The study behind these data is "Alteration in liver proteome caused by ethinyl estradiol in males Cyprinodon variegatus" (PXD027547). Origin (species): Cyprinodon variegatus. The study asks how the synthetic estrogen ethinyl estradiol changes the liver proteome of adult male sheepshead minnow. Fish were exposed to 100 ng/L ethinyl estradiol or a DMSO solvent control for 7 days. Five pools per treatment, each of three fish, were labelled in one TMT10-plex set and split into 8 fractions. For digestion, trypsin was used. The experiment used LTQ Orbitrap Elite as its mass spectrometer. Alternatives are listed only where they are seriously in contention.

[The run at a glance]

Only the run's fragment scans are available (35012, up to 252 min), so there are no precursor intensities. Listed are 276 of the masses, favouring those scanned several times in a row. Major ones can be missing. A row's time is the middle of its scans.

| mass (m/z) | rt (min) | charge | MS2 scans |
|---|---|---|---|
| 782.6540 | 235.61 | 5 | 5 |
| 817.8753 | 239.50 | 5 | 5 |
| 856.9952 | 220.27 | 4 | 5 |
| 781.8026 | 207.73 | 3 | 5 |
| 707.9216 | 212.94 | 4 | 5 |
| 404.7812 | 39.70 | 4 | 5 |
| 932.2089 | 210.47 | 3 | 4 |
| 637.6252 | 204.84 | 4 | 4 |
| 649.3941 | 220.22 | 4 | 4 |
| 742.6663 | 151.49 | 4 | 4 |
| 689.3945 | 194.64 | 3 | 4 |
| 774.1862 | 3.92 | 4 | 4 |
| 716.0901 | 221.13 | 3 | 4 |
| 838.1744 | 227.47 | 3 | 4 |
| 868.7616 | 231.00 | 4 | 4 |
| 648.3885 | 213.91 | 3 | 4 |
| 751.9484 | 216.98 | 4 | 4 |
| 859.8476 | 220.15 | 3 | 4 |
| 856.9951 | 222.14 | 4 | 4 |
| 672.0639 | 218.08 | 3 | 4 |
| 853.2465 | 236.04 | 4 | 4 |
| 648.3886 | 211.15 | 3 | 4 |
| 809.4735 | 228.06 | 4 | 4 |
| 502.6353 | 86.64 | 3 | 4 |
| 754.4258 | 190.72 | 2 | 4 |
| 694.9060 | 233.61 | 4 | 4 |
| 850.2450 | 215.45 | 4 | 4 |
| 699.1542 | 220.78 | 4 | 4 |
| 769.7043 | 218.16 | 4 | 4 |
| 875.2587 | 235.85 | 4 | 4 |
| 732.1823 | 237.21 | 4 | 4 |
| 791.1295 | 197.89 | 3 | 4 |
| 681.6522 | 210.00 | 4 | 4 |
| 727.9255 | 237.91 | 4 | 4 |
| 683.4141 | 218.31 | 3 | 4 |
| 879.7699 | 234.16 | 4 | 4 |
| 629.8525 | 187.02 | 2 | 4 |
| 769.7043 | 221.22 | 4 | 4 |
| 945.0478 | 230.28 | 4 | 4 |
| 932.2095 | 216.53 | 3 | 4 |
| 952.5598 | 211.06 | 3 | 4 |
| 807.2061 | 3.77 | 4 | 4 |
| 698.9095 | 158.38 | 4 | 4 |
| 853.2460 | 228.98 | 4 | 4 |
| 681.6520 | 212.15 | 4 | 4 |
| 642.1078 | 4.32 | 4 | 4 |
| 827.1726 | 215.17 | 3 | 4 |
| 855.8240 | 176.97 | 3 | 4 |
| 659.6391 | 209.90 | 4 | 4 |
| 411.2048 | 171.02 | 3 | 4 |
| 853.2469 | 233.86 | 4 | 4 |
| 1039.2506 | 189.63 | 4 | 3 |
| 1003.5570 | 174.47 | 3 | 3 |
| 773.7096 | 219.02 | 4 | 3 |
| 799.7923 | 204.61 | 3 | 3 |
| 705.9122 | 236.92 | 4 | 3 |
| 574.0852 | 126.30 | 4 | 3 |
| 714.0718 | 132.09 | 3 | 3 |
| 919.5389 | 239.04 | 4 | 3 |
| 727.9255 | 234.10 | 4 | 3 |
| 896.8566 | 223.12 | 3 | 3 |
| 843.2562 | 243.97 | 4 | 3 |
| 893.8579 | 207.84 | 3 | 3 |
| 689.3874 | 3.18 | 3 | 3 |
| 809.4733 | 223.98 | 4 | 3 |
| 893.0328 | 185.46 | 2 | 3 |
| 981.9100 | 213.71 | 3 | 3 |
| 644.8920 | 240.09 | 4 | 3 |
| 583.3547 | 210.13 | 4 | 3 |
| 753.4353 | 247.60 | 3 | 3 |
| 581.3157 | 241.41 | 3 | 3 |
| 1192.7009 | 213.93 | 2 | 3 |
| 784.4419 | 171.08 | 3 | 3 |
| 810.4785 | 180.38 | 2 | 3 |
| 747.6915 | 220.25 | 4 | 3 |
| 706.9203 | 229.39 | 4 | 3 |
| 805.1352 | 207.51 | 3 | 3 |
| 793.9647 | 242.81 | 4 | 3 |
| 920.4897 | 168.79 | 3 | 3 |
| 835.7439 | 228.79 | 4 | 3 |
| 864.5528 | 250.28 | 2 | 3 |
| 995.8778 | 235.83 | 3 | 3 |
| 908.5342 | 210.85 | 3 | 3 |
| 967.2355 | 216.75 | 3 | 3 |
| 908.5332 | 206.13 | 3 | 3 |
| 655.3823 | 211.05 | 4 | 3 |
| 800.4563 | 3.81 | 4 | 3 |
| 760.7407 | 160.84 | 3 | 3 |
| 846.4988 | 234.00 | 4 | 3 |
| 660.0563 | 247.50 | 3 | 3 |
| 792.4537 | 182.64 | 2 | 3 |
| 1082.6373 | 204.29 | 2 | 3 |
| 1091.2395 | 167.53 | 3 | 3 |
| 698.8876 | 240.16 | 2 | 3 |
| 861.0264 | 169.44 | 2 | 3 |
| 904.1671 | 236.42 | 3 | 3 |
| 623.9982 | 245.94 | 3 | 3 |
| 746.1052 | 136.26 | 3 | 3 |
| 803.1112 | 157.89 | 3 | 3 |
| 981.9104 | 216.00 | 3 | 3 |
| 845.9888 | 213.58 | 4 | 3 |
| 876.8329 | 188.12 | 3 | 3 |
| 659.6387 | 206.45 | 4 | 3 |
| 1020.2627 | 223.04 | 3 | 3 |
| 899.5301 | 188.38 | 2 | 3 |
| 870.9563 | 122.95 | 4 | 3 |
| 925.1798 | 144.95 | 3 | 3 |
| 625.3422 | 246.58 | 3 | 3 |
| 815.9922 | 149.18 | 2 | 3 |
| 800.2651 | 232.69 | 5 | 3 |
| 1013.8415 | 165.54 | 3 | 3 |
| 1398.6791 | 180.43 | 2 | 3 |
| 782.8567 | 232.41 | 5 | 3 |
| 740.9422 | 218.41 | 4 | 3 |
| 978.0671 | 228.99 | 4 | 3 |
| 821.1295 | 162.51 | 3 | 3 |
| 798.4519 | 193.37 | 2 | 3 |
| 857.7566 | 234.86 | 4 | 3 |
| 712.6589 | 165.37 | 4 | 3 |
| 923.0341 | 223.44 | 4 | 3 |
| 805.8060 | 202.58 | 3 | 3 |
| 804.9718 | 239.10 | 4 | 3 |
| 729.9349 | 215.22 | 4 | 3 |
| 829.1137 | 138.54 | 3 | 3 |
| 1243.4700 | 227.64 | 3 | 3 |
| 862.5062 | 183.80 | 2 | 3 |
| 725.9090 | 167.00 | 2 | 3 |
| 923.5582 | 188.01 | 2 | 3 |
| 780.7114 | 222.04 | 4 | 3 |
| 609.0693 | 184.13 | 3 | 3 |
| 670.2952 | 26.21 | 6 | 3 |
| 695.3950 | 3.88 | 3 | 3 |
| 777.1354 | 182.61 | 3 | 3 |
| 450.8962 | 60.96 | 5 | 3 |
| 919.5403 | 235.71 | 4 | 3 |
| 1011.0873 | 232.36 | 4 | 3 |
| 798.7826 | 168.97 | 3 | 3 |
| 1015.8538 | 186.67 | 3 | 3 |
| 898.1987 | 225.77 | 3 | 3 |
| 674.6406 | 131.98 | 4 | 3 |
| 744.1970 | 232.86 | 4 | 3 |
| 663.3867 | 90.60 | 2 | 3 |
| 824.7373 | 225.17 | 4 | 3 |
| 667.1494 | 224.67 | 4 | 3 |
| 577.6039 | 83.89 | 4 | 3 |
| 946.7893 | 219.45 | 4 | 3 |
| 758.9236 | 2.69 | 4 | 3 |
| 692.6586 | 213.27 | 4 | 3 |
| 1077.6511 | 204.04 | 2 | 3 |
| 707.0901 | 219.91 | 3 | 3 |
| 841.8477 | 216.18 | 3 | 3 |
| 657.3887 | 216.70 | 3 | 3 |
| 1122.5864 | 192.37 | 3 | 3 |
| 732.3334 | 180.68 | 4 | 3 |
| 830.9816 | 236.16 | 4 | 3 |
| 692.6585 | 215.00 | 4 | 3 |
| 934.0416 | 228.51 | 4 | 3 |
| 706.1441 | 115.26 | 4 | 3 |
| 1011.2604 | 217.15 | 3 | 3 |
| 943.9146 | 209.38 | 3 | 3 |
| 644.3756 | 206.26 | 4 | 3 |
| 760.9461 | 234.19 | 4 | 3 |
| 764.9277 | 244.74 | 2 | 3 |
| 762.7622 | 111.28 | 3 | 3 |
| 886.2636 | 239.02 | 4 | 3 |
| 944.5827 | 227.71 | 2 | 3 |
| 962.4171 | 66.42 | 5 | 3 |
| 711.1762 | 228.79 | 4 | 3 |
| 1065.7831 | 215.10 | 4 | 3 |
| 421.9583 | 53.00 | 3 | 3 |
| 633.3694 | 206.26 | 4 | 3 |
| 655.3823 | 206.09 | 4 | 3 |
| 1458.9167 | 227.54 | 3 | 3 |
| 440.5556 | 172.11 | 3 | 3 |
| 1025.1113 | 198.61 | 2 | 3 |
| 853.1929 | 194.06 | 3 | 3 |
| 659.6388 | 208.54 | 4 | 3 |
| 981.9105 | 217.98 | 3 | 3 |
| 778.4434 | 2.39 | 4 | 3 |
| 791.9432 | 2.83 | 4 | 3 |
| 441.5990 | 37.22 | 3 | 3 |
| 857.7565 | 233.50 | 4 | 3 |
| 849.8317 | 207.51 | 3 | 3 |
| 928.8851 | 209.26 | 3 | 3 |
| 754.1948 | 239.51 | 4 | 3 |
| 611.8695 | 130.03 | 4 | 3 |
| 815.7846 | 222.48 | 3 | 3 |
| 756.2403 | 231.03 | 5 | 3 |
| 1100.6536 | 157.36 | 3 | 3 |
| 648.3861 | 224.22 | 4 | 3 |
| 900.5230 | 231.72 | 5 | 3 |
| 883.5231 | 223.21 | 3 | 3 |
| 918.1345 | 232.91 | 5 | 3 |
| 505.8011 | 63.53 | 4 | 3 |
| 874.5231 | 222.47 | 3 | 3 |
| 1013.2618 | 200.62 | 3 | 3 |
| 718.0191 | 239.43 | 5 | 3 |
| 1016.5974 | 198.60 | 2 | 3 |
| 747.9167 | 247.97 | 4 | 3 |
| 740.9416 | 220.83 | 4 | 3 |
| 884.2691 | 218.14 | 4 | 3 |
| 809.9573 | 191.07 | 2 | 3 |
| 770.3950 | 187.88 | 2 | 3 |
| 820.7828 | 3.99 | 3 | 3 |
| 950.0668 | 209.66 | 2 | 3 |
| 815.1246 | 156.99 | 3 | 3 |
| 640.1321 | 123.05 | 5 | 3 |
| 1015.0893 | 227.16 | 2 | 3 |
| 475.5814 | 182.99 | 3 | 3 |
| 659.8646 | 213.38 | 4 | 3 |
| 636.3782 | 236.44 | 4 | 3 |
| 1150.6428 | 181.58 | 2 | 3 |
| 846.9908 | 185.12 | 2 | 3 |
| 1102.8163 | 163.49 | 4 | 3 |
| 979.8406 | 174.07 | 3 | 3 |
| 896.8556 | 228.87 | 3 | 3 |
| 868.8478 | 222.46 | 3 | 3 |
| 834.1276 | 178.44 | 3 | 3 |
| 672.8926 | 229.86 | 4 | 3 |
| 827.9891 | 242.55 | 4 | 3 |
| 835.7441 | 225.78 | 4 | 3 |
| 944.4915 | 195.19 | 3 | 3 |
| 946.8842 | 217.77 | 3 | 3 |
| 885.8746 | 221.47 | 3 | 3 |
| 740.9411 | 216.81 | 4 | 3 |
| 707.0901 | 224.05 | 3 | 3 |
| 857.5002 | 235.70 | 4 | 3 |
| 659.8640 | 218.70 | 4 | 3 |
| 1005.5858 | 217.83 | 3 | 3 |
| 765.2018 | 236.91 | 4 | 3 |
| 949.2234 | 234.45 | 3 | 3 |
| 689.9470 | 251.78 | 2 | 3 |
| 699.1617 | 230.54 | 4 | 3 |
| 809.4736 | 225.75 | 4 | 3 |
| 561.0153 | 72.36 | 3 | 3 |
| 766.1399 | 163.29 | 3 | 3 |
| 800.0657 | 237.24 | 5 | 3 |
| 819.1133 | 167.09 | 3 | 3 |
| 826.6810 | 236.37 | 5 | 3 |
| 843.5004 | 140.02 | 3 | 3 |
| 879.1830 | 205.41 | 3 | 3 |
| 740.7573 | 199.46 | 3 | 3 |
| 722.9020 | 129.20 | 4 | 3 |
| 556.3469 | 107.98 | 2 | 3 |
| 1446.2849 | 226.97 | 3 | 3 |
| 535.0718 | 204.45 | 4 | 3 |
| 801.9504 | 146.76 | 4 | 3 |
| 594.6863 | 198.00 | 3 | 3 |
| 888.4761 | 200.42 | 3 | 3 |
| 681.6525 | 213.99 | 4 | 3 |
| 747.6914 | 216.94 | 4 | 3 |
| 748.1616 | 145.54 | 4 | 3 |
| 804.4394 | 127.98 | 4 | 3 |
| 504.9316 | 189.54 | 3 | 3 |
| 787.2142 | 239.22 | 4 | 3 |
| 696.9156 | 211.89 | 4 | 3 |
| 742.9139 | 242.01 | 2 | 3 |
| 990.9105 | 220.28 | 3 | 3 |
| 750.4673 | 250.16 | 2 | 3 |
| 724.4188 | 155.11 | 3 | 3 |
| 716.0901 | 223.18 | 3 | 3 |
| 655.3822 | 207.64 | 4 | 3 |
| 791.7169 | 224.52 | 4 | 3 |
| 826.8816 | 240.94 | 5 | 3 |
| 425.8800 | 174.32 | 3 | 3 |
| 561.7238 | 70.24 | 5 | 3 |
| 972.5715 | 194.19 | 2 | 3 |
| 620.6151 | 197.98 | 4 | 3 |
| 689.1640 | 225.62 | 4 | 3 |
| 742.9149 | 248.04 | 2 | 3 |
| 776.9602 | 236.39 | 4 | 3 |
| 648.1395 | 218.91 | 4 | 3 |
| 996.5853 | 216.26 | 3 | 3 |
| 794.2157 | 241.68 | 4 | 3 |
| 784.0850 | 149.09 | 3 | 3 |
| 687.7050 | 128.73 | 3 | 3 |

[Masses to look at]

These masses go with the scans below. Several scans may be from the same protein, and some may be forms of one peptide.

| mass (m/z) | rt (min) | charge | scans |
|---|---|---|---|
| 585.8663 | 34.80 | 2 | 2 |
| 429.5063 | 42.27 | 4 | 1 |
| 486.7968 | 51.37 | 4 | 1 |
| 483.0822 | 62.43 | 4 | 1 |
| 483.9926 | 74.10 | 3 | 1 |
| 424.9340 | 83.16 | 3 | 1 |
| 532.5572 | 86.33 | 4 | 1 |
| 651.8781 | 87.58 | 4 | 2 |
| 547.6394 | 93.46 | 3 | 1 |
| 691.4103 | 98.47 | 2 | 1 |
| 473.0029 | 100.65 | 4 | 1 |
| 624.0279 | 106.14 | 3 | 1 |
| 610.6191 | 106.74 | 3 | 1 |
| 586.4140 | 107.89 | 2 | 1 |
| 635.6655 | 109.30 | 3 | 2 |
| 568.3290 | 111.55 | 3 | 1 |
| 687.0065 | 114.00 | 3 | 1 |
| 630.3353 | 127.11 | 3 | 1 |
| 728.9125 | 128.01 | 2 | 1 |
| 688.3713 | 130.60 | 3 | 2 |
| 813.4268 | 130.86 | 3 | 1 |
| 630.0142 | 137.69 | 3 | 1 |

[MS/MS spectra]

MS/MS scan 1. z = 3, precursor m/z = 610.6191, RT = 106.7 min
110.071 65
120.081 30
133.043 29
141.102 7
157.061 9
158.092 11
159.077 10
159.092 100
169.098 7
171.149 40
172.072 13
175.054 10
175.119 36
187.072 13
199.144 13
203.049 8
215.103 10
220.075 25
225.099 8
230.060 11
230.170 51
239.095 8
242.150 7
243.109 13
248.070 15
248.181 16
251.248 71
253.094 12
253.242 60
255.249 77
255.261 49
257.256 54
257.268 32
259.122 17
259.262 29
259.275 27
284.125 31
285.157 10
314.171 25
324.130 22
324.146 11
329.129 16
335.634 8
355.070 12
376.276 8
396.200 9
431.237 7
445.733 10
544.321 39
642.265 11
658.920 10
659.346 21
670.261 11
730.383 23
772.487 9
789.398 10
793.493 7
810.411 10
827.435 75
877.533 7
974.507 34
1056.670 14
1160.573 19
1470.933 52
Matches:
- C(+57.02)SVADHWFPADLQQR (99%)
Protein: glutathione transferase (A0A3Q2FE54)
Peak labels:
* 159.092 = immonium W
* 827.435 = y7
* 110.071 = immonium H
* 544.321 = y4
* 175.119 = y1
* 974.507 = y8
* 284.125 = internal PAD
* 120.081 = immonium F
* 133.043 = a1
* 220.075 = a2
* 730.383 = y6
* 324.130 = internal ADH
* 659.346 = y5
* 1160.573 = y9
* 329.129 = b3-H2O
* 248.070 = b2
* 158.092 = y1-NH3
* 670.261 = b6
* 642.265 = a6
* 230.060 = b2-H2O
* 810.411 = y7-NH3
* 335.634 = b6(2+)
* 431.237 = y3

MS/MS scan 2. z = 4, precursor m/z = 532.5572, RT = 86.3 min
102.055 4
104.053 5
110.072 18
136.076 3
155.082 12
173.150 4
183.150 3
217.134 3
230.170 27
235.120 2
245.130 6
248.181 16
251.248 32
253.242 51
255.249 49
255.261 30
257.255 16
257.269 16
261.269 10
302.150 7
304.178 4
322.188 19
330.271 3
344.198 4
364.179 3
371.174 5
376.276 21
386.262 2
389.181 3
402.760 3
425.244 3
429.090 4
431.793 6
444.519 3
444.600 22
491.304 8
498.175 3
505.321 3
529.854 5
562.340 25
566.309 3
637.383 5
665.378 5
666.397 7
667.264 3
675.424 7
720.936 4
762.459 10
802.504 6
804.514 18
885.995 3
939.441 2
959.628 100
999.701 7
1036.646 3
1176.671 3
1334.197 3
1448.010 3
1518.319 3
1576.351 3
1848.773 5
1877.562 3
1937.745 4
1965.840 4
Matches:
- ALHPFVMGSEVPK(+229.16)EK(+229.16) (99%)
Protein: glutathione transferase (A0A3Q2FE54)
Peak labels:
* 959.628 = y4
* 230.170 = intact tag
* 444.600 = y8(3+)
* 376.276 = y1
* 322.188 = b3
* 110.072 = immonium H
* 666.397 = y8(2+)
* 431.793 = y3(2+)
* 529.854 = y5(2+)
* 637.383 = a6
* 104.053 = immonium M
* 665.378 = b6
* 344.198 = internal PFV
* 102.055 = immonium E
* 304.178 = b3-H2O
* 505.321 = y2
* 566.309 = b5

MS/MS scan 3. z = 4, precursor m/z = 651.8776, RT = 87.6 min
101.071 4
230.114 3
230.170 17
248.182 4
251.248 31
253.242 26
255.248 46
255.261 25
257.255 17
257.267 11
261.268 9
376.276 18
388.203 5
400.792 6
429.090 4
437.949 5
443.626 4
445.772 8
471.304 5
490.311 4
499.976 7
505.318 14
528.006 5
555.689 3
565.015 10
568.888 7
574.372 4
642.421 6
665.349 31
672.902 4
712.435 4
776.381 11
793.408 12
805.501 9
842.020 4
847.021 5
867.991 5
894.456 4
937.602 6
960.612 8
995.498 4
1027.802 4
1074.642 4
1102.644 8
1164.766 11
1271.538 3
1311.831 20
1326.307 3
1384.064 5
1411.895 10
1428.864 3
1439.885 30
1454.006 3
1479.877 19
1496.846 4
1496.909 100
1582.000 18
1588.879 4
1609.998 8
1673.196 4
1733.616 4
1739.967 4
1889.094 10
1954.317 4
Matches:
- (+229.16)-RPNK(+229.16)PLFQGLTTQC(+57.02)EK(+229.16) (99%)
Protein: NAD(P)H-hydrate epimerase (APOA1BP, A0A3Q2D7P3)
Peak labels:
* 1496.909 = b9
* 665.349 = y3
* 1439.885 = b8
* 1311.831 = b7
* 1479.877 = b9-NH3
* 1582.000 = a10
* 376.276 = y1
* 230.170 = intact tag
* 505.318 = y2
* 793.408 = y4
* 776.381 = y4-NH3
* 1164.766 = b6
* 1411.895 = a8
* 805.501 = b10(2+)
* 1609.998 = b10
* 937.602 = b4-NH3
* 847.021 = b11-H2O(2+)
* 388.203 = y4-H2O(2+)
* 437.949 = b7(3+)
* 995.498 = y6
* 894.456 = y5
* 101.071 = immonium Q
* 574.372 = b6-NH3(2+)
* 230.114 = internal TQ

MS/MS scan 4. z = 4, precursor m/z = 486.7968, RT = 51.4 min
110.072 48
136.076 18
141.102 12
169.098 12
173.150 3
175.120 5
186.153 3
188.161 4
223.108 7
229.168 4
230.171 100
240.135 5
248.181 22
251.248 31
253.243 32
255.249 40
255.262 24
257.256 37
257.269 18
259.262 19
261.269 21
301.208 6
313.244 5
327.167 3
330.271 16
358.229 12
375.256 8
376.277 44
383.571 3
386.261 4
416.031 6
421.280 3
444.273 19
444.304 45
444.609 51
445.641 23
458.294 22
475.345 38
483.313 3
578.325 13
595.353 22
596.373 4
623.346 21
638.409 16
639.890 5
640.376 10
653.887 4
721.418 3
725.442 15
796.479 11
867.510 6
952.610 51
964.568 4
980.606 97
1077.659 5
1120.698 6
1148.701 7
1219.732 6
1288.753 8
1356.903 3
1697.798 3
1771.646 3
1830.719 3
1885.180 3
Matches:
- (+229.16)-AGQHK(+229.16)PAASYVK(+229.16) (99%)
Protein: Large ribosomal subunit protein eL28 (A0A3Q2DKE8)
Peak labels:
* 230.171 = intact tag
* 980.606 = b5
* 952.610 = a5
* 110.072 = immonium H
* 376.277 = y1
* 475.345 = y2
* 595.353 = a4
* 458.294 = a3
* 623.346 = b4
* 136.076 = immonium Y
* 638.409 = y3
* 725.442 = y4
* 358.229 = b2
* 796.479 = y5
* 1288.753 = b9-H2O
* 1148.701 = b7
* 1120.698 = a7
* 867.510 = y6
* 301.208 = b1
* 1219.732 = b8
* 240.135 = internal PAA
* 1077.659 = b6
* 964.568 = y7
* 653.887 = b9(2+)
* 327.167 = internal PAAS
* 383.571 = b7(3+)

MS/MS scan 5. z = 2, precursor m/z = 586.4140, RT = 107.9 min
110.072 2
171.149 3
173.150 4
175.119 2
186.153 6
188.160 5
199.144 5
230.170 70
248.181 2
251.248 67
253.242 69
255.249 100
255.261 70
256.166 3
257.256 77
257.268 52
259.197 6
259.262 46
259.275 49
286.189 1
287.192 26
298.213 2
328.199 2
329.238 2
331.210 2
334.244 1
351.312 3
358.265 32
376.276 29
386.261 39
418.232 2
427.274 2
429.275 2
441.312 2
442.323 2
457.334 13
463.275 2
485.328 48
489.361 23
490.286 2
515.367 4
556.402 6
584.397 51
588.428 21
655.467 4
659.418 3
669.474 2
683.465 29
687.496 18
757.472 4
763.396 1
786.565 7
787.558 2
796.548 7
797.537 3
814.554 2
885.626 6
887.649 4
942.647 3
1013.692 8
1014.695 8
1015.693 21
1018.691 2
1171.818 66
Matches:
- (+229.16)-GVVVVLK(+229.16) (98%)
Protein: Large ribosomal subunit protein eL28 (A0A3Q2DKE8)
Peak labels:
* 230.170 = intact tag
* 1171.818 = precursor
* 584.397 = b4
* 485.328 = b3
* 386.261 = b2
* 358.265 = a2
* 683.465 = b5
* 376.276 = y1
* 287.192 = b1
* 489.361 = y2
* 588.428 = y3
* 687.496 = y4
* 457.334 = a3
* 796.548 = b6
* 786.565 = y5
* 885.626 = y6
* 259.197 = a1
* 556.402 = a4
* 655.467 = a5
* 298.213 = internal VVV

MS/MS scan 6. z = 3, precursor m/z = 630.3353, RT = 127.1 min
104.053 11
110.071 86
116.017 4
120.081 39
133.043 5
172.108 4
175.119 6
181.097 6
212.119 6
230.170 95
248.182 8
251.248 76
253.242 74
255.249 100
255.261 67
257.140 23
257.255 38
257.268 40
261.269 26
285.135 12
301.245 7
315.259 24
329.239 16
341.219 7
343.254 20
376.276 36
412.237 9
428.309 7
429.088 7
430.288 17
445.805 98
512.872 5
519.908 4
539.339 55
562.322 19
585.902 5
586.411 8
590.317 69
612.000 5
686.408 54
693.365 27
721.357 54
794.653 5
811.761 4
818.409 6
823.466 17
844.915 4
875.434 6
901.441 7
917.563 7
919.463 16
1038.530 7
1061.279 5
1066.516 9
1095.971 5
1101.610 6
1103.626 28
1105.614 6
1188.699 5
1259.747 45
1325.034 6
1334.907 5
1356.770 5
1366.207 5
Matches:
- (+229.16)-ISC(+57.02)MPTFHFYK(+229.16) (99%)
Protein: Thioredoxin (A0A3Q2D297)
Peak labels:
* 230.170 = intact tag
* 110.071 = immonium H
* 590.317 = b3
* 539.339 = y2
* 721.357 = b4
* 686.408 = y3
* 120.081 = immonium F
* 376.276 = y1
* 693.365 = a4
* 315.259 = a1
* 343.254 = b1
* 562.322 = a3
* 823.466 = y4
* 430.288 = b2
* 919.463 = b6
* 104.053 = immonium M
* 412.237 = y4(2+)
* 901.441 = b6-H2O
* 818.409 = b5
* 133.043 = immonium C(cam)

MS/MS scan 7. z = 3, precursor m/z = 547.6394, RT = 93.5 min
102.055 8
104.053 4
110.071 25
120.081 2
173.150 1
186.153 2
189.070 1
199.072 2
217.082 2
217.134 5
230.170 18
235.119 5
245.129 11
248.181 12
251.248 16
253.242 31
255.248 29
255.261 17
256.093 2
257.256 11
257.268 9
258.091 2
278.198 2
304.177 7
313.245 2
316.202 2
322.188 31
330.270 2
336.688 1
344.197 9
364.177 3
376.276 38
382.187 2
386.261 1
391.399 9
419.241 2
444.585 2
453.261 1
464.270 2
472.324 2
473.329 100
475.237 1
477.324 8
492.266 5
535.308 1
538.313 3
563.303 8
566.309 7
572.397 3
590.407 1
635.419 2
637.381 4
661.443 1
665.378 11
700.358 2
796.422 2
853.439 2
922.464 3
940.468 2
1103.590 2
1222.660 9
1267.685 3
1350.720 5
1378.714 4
Relative to scan 2, this peptide measures about 486.30 Da lighter. The peaks in common include scan 2's b3, b5, b6 and y1. Shifted by that mass: scan 2's y4 to 473.329 (y2 here).
Matches:
- ALHPFVMGSEVPK(+229.16) (99%)
Protein: glutathione transferase (A0A3Q2FE54)
Peak labels:
* 473.329 = y2
* 376.276 = y1
* 322.188 = b3
* 110.071 = immonium H
* 230.170 = intact tag
* 245.129 = internal PF
* 665.378 = b6
* 1222.660 = y9
* 344.197 = internal PFV
* 102.055 = immonium E
* 566.309 = b5
* 304.177 = b3-H2O
* 235.119 = internal HP
* 217.134 = internal PF-CO
* 104.053 = immonium M
* 637.381 = a6
* 538.313 = a5
* 922.464 = b9-H2O
* 572.397 = y3
* 419.241 = b4
* 796.422 = b7
* 217.082 = internal SE
* 382.187 = internal HPF
* 940.468 = b9
* 199.072 = internal SE-H2O
* 853.439 = b8
* 120.081 = immonium F
* 189.070 = internal MG
* 475.237 = internal PFVM

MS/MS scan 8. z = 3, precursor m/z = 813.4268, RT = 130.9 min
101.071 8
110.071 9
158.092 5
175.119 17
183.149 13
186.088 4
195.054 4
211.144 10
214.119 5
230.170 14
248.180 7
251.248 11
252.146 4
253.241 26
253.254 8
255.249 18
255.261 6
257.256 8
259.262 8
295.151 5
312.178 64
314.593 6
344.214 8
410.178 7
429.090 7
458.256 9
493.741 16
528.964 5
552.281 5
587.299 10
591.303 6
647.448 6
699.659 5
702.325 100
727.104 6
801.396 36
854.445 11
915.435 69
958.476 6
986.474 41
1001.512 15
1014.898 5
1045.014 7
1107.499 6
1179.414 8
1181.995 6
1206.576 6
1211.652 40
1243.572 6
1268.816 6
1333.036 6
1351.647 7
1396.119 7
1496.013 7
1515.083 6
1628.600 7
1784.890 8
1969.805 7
Matches:
- (+229.16)-NNEDVNAIQPLFTVNIDHR (99%)
Protein: Translocon-associated protein subunit delta (A0A3Q2DJS7)
Peak labels:
* 702.325 = b4
* 915.435 = b6
* 312.178 = y2
* 986.474 = b7
* 1211.652 = y10
* 801.396 = b5
* 175.119 = y1
* 1001.512 = y8
* 230.170 = intact tag
* 183.149 = internal PL-CO
* 854.445 = y7
* 587.299 = b3
* 211.144 = internal PL
* 110.071 = immonium H
* 458.256 = b2
* 344.214 = b1
* 101.071 = immonium Q
* 410.178 = y3-NH3
* 958.476 = a7
* 214.119 = internal VN
* 158.092 = y1-NH3
* 295.151 = y2-NH3
* 186.088 = internal NA

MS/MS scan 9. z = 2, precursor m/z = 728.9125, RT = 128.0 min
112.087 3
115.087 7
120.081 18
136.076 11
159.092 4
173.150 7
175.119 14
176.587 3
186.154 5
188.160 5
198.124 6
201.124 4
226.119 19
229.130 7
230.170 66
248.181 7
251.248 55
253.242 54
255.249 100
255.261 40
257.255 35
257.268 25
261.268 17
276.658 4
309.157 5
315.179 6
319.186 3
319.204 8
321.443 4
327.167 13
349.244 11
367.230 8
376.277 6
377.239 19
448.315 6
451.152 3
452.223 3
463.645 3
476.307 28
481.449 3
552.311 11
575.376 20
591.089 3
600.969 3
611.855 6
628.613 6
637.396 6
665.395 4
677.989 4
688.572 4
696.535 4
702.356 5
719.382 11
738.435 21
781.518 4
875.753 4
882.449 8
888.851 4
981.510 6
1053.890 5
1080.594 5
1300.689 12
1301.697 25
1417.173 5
Matches:
- (+229.16)-FVVYPQTFAR (99%)
Protein: Mitochondrial ribosomal protein S30 (A0A3Q2D433)
Peak labels:
* 230.170 = intact tag
* 476.307 = b2
* 738.435 = b4
* 575.376 = b3
* 377.239 = b1
* 120.081 = immonium F
* 175.119 = y1
* 327.167 = internal PQT
* 719.382 = y6
* 349.244 = a1
* 136.076 = immonium Y
* 882.449 = y7
* 229.130 = y2-NH3
* 448.315 = a2
* 981.510 = y8
* 1080.594 = y9
* 702.356 = y6-NH3
* 309.157 = internal PQT-H2O
* 112.087 = immonium R-NH3

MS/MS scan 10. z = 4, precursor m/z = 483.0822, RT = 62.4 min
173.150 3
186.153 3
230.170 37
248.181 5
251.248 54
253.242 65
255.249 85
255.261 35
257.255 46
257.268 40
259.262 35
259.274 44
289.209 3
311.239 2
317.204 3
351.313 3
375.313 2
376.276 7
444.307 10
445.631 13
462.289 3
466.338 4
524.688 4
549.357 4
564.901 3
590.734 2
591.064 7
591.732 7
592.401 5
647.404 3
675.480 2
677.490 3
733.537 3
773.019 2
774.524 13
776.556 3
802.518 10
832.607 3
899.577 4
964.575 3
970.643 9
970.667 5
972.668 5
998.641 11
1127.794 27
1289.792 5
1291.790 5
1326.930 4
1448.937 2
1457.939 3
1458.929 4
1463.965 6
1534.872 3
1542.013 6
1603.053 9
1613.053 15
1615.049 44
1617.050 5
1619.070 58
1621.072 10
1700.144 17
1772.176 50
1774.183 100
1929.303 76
Matches:
- (+229.16)-SQK(+229.16)PVVVK(+229.16)K(+229.16) (90%)
Protein: Large ribosomal subunit protein eL28 (A0A3Q2DKE8)
Peak labels:
* 1929.303 = precursor
* 230.170 = intact tag
* 1127.794 = y6
* 774.524 = a3
* 998.641 = b5
* 802.518 = b3
* 970.643 = a5
* 376.276 = y1
* 466.338 = y4(2+)
* 899.577 = b4
* 549.357 = b6(2+)
* 832.607 = y3
* 289.209 = a1
* 733.537 = y2
* 317.204 = b1

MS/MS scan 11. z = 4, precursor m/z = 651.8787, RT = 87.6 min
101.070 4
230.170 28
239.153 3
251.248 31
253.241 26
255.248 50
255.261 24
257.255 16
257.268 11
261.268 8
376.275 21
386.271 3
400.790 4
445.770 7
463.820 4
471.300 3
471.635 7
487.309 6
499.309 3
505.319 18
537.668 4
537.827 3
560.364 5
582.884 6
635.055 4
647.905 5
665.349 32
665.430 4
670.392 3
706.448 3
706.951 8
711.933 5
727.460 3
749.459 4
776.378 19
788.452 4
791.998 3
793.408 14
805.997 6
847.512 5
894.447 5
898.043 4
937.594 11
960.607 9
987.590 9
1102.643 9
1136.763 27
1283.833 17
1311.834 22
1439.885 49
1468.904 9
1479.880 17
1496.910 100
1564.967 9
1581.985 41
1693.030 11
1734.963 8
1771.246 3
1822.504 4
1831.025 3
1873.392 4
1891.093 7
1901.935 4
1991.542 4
The same precursor as scan 3 and at about the same time. Shared peaks include scan 3's b7, b8, b9, y1, y2, y3, y4 and y5.
Matches:
- (+229.16)-RPNK(+229.16)PLFQGLTTQC(+57.02)EK(+229.16) (99%)
Protein: NAD(P)H-hydrate epimerase (APOA1BP, A0A3Q2D7P3)
Peak labels:
* 1496.910 = b9
* 1439.885 = b8
* 665.349 = y3
* 230.170 = intact tag
* 1311.834 = b7
* 376.275 = y1
* 776.378 = y4-NH3
* 505.319 = y2
* 1283.833 = a7
* 1479.880 = b9-NH3
* 793.408 = y4
* 1693.030 = b11-H2O
* 937.594 = b4-NH3
* 582.884 = b6(2+)
* 487.309 = y2-H2O
* 647.905 = b7-NH3(2+)
* 894.447 = y5
* 847.512 = b11-NH3(2+)
* 711.933 = b8-NH3(2+)
* 898.043 = b12-NH3(2+)
* 101.070 = immonium Q
* 386.271 = b1

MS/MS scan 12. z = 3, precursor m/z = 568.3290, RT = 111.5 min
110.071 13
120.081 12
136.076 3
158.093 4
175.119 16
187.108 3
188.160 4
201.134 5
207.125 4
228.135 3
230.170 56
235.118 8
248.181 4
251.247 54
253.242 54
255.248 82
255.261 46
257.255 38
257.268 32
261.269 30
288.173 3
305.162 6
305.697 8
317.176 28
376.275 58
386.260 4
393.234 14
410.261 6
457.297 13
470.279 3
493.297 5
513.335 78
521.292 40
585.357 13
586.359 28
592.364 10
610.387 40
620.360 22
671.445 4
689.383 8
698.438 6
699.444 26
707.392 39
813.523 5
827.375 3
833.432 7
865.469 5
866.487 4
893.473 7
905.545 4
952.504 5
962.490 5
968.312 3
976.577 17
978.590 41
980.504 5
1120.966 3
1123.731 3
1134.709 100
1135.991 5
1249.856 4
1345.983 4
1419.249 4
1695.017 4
Matches:
- (+229.16)-YQVSWSLPHK(+229.16) (99%)
Protein: Translocon-associated protein subunit delta (A0A3Q2DJS7)
Peak labels:
* 513.335 = y2
* 376.275 = y1
* 230.170 = intact tag
* 610.387 = y3
* 521.292 = b2
* 707.392 = b4
* 620.360 = b3
* 393.234 = b1
* 110.071 = immonium H
* 592.364 = a3
* 305.697 = y3(2+)
* 689.383 = b4-H2O
* 893.473 = b5
* 962.490 = b6-H2O
* 980.504 = b6
* 952.504 = a6
* 493.297 = a2
* 136.076 = immonium Y

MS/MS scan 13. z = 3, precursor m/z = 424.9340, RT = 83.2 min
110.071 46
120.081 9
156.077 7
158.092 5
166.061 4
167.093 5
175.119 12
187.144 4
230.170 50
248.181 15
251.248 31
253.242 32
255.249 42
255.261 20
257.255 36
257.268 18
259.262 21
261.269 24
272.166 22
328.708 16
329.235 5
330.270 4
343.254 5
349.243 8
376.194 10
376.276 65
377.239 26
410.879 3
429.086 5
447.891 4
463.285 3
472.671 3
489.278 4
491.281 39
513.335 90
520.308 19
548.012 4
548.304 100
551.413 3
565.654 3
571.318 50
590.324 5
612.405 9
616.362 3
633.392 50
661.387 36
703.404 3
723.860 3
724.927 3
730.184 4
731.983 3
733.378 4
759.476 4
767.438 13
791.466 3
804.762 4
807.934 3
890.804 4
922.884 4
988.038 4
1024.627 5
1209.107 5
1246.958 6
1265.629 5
Matches:
- (+229.16)-FNGLVHK(+229.16) (98%)
Protein: Large ribosomal subunit protein eL28 (A0A3Q2DKE8)
Peak labels:
* 548.304 = b3
* 513.335 = y2
* 376.276 = y1
* 633.392 = a4
* 230.170 = intact tag
* 110.071 = immonium H
* 491.281 = b2
* 661.387 = b4
* 377.239 = b1
* 520.308 = a3
* 612.405 = y3
* 120.081 = immonium F
* 349.243 = a1
* 463.285 = a2

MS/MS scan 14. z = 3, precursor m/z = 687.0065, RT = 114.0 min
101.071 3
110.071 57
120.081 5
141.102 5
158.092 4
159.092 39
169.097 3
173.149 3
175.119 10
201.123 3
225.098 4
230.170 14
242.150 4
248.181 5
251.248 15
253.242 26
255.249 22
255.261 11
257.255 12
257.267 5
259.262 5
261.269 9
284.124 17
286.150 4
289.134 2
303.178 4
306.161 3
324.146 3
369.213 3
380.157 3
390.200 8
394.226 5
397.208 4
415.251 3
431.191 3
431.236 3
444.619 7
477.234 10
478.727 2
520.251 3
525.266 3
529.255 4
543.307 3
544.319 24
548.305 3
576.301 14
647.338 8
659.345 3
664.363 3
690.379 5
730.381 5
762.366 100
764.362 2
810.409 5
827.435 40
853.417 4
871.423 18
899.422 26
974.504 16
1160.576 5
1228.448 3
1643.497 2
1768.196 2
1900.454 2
Compared with scan 1, this peptide measures about 229.16 Da heavier. Recurring here: scan 1's y1, y3, y4, y5, y6, y7, y8 and y9. Moved by the same mass: that scan's b2 to 477.234, b6 to 899.422.
Matches:
- (+229.16)-C(+57.02)SVADHWFPADLQQR (99%)
Protein: glutathione transferase (A0A3Q2FE54)
Peak labels:
* 762.366 = b5
* 110.071 = immonium H
* 827.435 = y7
* 159.092 = immonium W
* 899.422 = b6
* 544.319 = y4
* 871.423 = a6
* 284.124 = internal PAD
* 974.504 = y8
* 230.170 = intact tag
* 576.301 = b3
* 175.119 = y1
* 477.234 = b2
* 647.338 = b4
* 390.200 = b1
* 141.102 = internal PA-CO
* 1160.576 = y9
* 810.409 = y7-NH3
* 730.381 = y6
* 120.081 = immonium F
* 303.178 = y2
* 286.150 = y2-NH3
* 158.092 = y1-NH3
* 397.208 = internal PADL
* 242.150 = internal LQ
* 169.097 = internal PA
* 431.191 = internal FPAD
* 324.146 = internal HW
* 659.345 = y5
* 548.305 = a3
* 525.266 = internal PADLQ
* 431.236 = y3
* 101.071 = immonium Q

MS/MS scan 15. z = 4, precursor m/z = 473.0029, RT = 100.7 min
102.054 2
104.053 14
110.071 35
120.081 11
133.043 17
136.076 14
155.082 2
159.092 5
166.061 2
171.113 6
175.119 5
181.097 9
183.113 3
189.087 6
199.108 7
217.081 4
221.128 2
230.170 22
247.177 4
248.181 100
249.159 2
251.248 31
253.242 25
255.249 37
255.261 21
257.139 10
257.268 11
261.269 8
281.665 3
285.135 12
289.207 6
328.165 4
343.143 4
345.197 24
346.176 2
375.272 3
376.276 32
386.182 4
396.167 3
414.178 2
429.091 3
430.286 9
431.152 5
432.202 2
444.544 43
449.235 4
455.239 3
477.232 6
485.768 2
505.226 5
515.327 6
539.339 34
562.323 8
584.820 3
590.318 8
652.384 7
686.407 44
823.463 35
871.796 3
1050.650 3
The same neutral mass as scan 6, at another charge, but 26 min earlier. Recurring here: scan 6's b2, b3, y1, y2, y3 and y4.
Matches:
- (+229.16)-ISC(+57.02)MPTFHFYK(+229.16) (99%)
Protein: Thioredoxin (A0A3Q2D297)
Peak labels:
* 686.407 = y3
* 110.071 = immonium H
* 823.463 = y4
* 539.339 = y2
* 376.276 = y1
* 230.170 = intact tag
* 133.043 = immonium C(cam)
* 104.053 = immonium M
* 136.076 = immonium Y
* 120.081 = immonium F
* 430.286 = b2
* 562.323 = a3
* 590.318 = b3
* 328.165 = internal PTF-H2O
* 386.182 = internal TFH
* 584.820 = y7(2+)
* 485.768 = y5(2+)
* 346.176 = internal PTF
* 432.202 = internal FHF

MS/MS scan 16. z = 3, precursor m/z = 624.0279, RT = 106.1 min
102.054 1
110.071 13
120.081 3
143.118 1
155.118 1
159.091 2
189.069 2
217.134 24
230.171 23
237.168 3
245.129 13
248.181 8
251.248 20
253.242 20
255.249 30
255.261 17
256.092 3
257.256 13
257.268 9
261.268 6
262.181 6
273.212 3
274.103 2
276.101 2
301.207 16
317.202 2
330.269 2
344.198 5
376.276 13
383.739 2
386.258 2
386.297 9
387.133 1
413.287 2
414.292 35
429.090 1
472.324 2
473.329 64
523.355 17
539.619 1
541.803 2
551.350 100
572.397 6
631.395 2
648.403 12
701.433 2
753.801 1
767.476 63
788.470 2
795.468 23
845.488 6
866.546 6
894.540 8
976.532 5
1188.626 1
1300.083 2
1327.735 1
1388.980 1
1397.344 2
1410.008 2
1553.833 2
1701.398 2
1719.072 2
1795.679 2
Against scan 7, this peptide measures about 229.17 Da heavier. Recurring here: scan 7's y1, y2 and y3. Moved by the same mass: scan 7's b3 to 551.350, b4 to 648.403, b5 to 795.468, b6 to 894.540.
Matches:
- (+229.16)-ALHPFVMGSEVPK(+229.16) (99%)
Protein: glutathione transferase (A0A3Q2FE54)
Peak labels:
* 551.350 = b3
* 473.329 = y2
* 767.476 = a5
* 414.292 = b2
* 217.134 = internal PF-CO
* 230.171 = intact tag
* 795.468 = b5
* 523.355 = a3
* 301.207 = b1
* 245.129 = internal PF
* 376.276 = y1
* 110.071 = immonium H
* 648.403 = b4
* 386.297 = a2
* 894.540 = b6
* 866.546 = a6
* 572.397 = y3
* 845.488 = y6
* 976.532 = y7
* 344.198 = internal PFV
* 273.212 = a1
* 237.168 = y2(2+)
* 256.092 = internal GSE-H2O
* 120.081 = immonium F
* 788.470 = y5
* 541.803 = b8(2+)
* 701.433 = y4
* 274.103 = internal GSE
* 189.069 = internal MG
* 276.101 = internal MGS
* 102.054 = immonium E

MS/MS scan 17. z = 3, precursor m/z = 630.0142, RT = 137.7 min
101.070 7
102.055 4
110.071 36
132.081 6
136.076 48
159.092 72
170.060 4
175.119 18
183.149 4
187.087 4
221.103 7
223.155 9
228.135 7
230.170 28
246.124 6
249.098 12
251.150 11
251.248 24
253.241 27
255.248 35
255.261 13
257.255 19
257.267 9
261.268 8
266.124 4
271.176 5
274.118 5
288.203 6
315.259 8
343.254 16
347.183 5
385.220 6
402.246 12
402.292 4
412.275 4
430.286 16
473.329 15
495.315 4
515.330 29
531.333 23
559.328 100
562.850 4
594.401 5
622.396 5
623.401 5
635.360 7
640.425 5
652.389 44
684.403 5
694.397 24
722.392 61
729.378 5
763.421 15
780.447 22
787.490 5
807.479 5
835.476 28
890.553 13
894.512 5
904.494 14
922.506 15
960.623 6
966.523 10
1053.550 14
Matches:
- (+229.16)-LSEYLSWQHLNLR (99%)
Protein: glutathione transferase (A0A3Q2FE54)
Peak labels:
* 559.328 = b3
* 159.092 = immonium W
* 722.392 = b4
* 136.076 = immonium Y
* 652.389 = y5
* 110.071 = immonium H
* 515.330 = y4
* 230.170 = intact tag
* 835.476 = b5
* 694.397 = a4
* 531.333 = a3
* 780.447 = y6
* 175.119 = y1
* 430.286 = b2
* 343.254 = b1
* 922.506 = b6
* 763.421 = y6-NH3
* 1053.550 = y8
* 904.494 = b6-H2O
* 402.246 = y3
* 251.150 = internal HL
* 966.523 = y7
* 223.155 = internal HL-CO
* 315.259 = a1
* 228.135 = internal LN
* 101.070 = immonium Q
* 635.360 = y5-NH3
* 246.124 = internal SW-CO
* 288.203 = y2
* 385.220 = y3-NH3
* 274.118 = internal SW
* 894.512 = a6
* 807.479 = a5
* 271.176 = y2-NH3
* 266.124 = internal QH
* 412.275 = b2-H2O
* 402.292 = a2
* 102.055 = immonium E

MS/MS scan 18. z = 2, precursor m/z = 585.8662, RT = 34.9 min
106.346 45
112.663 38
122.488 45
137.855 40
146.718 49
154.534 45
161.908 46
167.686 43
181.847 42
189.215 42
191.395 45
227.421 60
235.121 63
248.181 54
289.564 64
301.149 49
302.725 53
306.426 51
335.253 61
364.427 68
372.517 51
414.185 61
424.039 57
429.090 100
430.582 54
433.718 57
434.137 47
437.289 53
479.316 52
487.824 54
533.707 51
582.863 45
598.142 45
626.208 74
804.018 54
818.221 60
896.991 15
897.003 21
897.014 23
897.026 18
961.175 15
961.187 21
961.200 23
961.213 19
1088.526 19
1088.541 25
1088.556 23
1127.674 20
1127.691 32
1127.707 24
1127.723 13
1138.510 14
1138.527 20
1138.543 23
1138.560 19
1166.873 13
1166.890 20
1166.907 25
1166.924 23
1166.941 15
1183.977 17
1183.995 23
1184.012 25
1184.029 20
Matches: unknown

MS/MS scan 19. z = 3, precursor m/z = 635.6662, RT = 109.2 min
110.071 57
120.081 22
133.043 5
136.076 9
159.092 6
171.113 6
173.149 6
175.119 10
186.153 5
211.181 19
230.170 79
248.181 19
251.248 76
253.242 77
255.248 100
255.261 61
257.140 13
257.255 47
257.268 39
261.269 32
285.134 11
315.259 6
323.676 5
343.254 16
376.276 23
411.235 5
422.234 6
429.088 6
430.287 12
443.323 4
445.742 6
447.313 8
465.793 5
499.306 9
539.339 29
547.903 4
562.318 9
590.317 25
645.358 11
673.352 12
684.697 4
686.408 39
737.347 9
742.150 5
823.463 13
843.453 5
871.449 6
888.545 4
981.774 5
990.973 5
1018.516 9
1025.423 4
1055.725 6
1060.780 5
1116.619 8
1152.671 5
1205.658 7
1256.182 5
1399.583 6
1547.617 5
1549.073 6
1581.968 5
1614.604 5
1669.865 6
Against scan 6, the neutral mass is about 15.99 Da heavier. The peaks in common include that scan's b1, b2, b3, y1, y2, y3 and y4. Shifted by that mass: that scan's b4 to 737.347.
Matches:
- (+229.16)-ISC(+57.02)M(+15.99)PTFHFYK(+229.16) (99%)
Protein: Thioredoxin (A0A3Q2D297)
Peak labels:
* 230.170 = intact tag
* 110.071 = immonium H
* 686.408 = y3
* 539.339 = y2
* 590.317 = b3
* 376.276 = y1
* 120.081 = immonium F
* 343.254 = b1
* 823.463 = y4
* 673.352 = b4-CH4SO
* 430.287 = b2
* 737.347 = b4
* 136.076 = immonium Y
* 1018.516 = b7-CH4SO
* 562.318 = a3
* 315.259 = a1
* 871.449 = b6-CH4SO
* 133.043 = immonium C(cam)

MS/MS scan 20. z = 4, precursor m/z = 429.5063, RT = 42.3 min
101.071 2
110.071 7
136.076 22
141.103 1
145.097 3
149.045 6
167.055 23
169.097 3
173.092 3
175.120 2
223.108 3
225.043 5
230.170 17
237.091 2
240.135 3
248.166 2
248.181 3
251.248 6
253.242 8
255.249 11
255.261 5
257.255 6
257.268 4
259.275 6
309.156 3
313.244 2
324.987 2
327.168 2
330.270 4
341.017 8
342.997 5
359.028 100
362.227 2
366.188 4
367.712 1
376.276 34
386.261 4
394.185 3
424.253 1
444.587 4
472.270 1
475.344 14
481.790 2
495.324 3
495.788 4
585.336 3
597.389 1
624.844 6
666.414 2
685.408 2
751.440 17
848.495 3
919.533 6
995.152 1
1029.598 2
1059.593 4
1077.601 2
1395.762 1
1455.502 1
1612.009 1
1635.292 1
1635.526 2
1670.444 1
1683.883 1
Against scan 4, this peptide measures about 229.16 Da lighter. The peaks in common include scan 4's y1 and y2. Moved by the same mass: that scan's b4 to 394.185, b5 to 751.440, b6 to 848.495, b7 to 919.533.
Matches:
- AGQHK(+229.16)PAASYVK(+229.16) (99%)
Protein: Large ribosomal subunit protein eL28 (A0A3Q2DKE8)
Peak labels:
* 376.276 = y1
* 136.076 = immonium Y
* 751.440 = b5
* 230.170 = intact tag
* 475.344 = y2
* 110.071 = immonium H
* 919.533 = b7
* 495.788 = b8(2+)
* 1059.593 = b9-H2O
* 366.188 = a4
* 848.495 = b6
* 240.135 = internal PAA
* 394.185 = b4
* 101.071 = a2
* 1077.601 = b9
* 327.168 = internal PAAS
* 367.712 = b5-NH3(2+)
* 597.389 = internal K(+229.16)PAA

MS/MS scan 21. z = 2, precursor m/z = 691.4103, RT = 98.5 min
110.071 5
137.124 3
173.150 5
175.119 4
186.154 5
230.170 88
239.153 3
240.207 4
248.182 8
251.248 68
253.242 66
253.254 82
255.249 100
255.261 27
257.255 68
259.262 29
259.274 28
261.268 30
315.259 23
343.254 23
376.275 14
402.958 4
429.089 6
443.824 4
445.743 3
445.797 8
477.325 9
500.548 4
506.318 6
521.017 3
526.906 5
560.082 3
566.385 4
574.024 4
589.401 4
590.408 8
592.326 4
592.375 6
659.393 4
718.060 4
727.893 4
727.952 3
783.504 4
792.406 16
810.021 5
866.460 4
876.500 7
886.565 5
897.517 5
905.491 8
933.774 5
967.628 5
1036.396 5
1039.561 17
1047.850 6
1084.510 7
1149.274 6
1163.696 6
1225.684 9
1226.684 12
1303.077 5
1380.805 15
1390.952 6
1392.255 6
Matches:
- (+229.16)-LYGGGDLTK(+229.16) (90%)
Protein: ATP synthase-coupling factor 6, mitochondrial (A0A3Q2EEA9)
Peak labels:
* 230.170 = intact tag
* 315.259 = a1
* 343.254 = b1
* 1039.561 = y8
* 792.406 = b6
* 376.275 = y1
* 477.325 = y2
* 905.491 = b7
* 590.408 = y3
* 876.500 = y7
* 506.318 = b2

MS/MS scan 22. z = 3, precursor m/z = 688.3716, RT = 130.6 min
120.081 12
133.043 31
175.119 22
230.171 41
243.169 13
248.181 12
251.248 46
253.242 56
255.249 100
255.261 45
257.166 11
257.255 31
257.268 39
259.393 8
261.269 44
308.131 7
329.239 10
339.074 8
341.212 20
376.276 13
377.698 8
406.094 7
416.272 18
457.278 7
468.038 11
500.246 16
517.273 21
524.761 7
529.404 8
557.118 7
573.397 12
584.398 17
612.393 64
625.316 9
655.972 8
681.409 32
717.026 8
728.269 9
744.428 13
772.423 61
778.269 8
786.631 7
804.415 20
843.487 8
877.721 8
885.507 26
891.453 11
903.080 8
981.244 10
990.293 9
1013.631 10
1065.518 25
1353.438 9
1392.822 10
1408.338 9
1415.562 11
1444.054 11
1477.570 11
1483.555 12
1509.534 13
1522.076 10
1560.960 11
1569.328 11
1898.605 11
Matches:
- (+229.16)-VSPVC(+57.02)LLSSSSSIPSGTR (99%)
Protein: chymotrypsin (A0A3Q2E057)
Peak labels:
* 612.393 = b4
* 772.423 = b5
* 230.171 = intact tag
* 133.043 = immonium C(cam)
* 885.507 = b6
* 1065.518 = y11
* 175.119 = y1
* 517.273 = y5
* 804.415 = y8
* 416.272 = b2
* 584.398 = a4
* 500.246 = y5-NH3
* 744.428 = a5
* 891.453 = y9
* 329.239 = b1

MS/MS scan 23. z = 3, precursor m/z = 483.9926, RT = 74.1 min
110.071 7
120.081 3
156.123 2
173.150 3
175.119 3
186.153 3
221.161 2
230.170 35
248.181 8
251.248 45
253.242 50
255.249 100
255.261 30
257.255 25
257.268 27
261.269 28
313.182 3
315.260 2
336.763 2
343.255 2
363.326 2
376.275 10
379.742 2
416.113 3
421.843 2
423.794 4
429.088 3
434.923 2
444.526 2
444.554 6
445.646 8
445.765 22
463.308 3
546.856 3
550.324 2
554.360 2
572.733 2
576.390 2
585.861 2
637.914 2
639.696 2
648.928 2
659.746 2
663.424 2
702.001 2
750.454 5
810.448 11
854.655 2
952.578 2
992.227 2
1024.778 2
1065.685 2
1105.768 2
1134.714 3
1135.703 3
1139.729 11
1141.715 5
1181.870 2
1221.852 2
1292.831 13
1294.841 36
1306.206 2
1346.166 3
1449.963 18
Matches:
- (+229.16)-LK(+229.16)SSLSK(+229.16) (90%)
Protein: glutathione transferase (A0A3Q2FE54)
Peak labels:
* 230.170 = intact tag
* 1449.963 = precursor
* 376.275 = y1
* 750.454 = y5
* 463.308 = y2
* 663.424 = y4
* 315.260 = a1
* 554.360 = y6(2+)
* 576.390 = y3
* 343.255 = b1

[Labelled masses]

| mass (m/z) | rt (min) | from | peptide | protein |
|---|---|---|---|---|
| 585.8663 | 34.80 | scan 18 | unknown | - |
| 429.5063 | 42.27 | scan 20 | AGQHK(+229.16)PAASYVK(+229.16) | Large ribosomal subunit protein eL28 (A0A3Q2DKE8) |
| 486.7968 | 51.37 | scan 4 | (+229.16)-AGQHK(+229.16)PAASYVK(+229.16) | Large ribosomal subunit protein eL28 (A0A3Q2DKE8) |
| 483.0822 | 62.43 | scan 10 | (+229.16)-SQK(+229.16)PVVVK(+229.16)K(+229.16) | Large ribosomal subunit protein eL28 (A0A3Q2DKE8) |
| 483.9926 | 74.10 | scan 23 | (+229.16)-LK(+229.16)SSLSK(+229.16) | glutathione transferase (A0A3Q2FE54) |
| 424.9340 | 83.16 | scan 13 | (+229.16)-FNGLVHK(+229.16) | Large ribosomal subunit protein eL28 (A0A3Q2DKE8) |
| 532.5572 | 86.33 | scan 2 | ALHPFVMGSEVPK(+229.16)EK(+229.16) | glutathione transferase (A0A3Q2FE54) |
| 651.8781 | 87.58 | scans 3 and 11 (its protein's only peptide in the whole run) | (+229.16)-RPNK(+229.16)PLFQGLTTQC(+57.02)EK(+229.16) | APOA1BP (rests on one peptide) |
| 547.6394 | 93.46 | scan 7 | ALHPFVMGSEVPK(+229.16) | glutathione transferase (A0A3Q2FE54) |
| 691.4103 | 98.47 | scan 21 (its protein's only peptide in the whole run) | (+229.16)-LYGGGDLTK(+229.16) | ATP synthase-coupling factor 6, mitochondrial (A0A3Q2EEA9) (rests on one peptide) |
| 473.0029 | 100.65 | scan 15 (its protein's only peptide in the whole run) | (+229.16)-ISC(+57.02)MPTFHFYK(+229.16) | Thioredoxin (A0A3Q2D297) (rests on one peptide) |
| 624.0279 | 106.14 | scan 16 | (+229.16)-ALHPFVMGSEVPK(+229.16) | glutathione transferase (A0A3Q2FE54) |
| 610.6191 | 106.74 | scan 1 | C(+57.02)SVADHWFPADLQQR | glutathione transferase (A0A3Q2FE54) |
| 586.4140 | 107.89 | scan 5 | (+229.16)-GVVVVLK(+229.16) | Large ribosomal subunit protein eL28 (A0A3Q2DKE8) |
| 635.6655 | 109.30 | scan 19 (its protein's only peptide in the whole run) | (+229.16)-ISC(+57.02)M(+15.99)PTFHFYK(+229.16) | Thioredoxin (A0A3Q2D297) (rests on one peptide) |
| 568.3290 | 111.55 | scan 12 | (+229.16)-YQVSWSLPHK(+229.16) | Translocon-associated protein subunit delta (A0A3Q2DJS7) |
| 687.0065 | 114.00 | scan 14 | (+229.16)-C(+57.02)SVADHWFPADLQQR | glutathione transferase (A0A3Q2FE54) |
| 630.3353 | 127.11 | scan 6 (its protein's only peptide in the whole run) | (+229.16)-ISC(+57.02)MPTFHFYK(+229.16) | Thioredoxin (A0A3Q2D297) (rests on one peptide) |
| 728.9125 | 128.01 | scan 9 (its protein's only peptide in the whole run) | (+229.16)-FVVYPQTFAR | Mitochondrial ribosomal protein S30 (A0A3Q2D433) (rests on one peptide) |
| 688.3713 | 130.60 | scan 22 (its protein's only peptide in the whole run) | (+229.16)-VSPVC(+57.02)LLSSSSSIPSGTR | chymotrypsin (A0A3Q2E057) (rests on one peptide) |
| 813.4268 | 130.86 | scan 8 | (+229.16)-NNEDVNAIQPLFTVNIDHR | Translocon-associated protein subunit delta (A0A3Q2DJS7) |
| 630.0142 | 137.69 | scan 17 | (+229.16)-LSEYLSWQHLNLR | glutathione transferase (A0A3Q2FE54) |

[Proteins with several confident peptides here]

- Scans 1, 2, 7, 14, 16, 17 and 23: 5 peptides of glutathione transferase (A0A3Q2FE54). These scans cover residues 77-91, 94-106, 117-131 and 232-238 of its 241 residues.
- Scans 4, 5, 10, 13 and 20: 4 peptides of Large ribosomal subunit protein eL28 (A0A3Q2DKE8). These scans cover residues 40-46, 59-65, 68-79 and 120-128 of its 137 residues.
- Scans 8 and 12: 2 peptides of Translocon-associated protein subunit delta (A0A3Q2DJS7). These scans cover residues 80-89 and 115-133 of its 167 residues.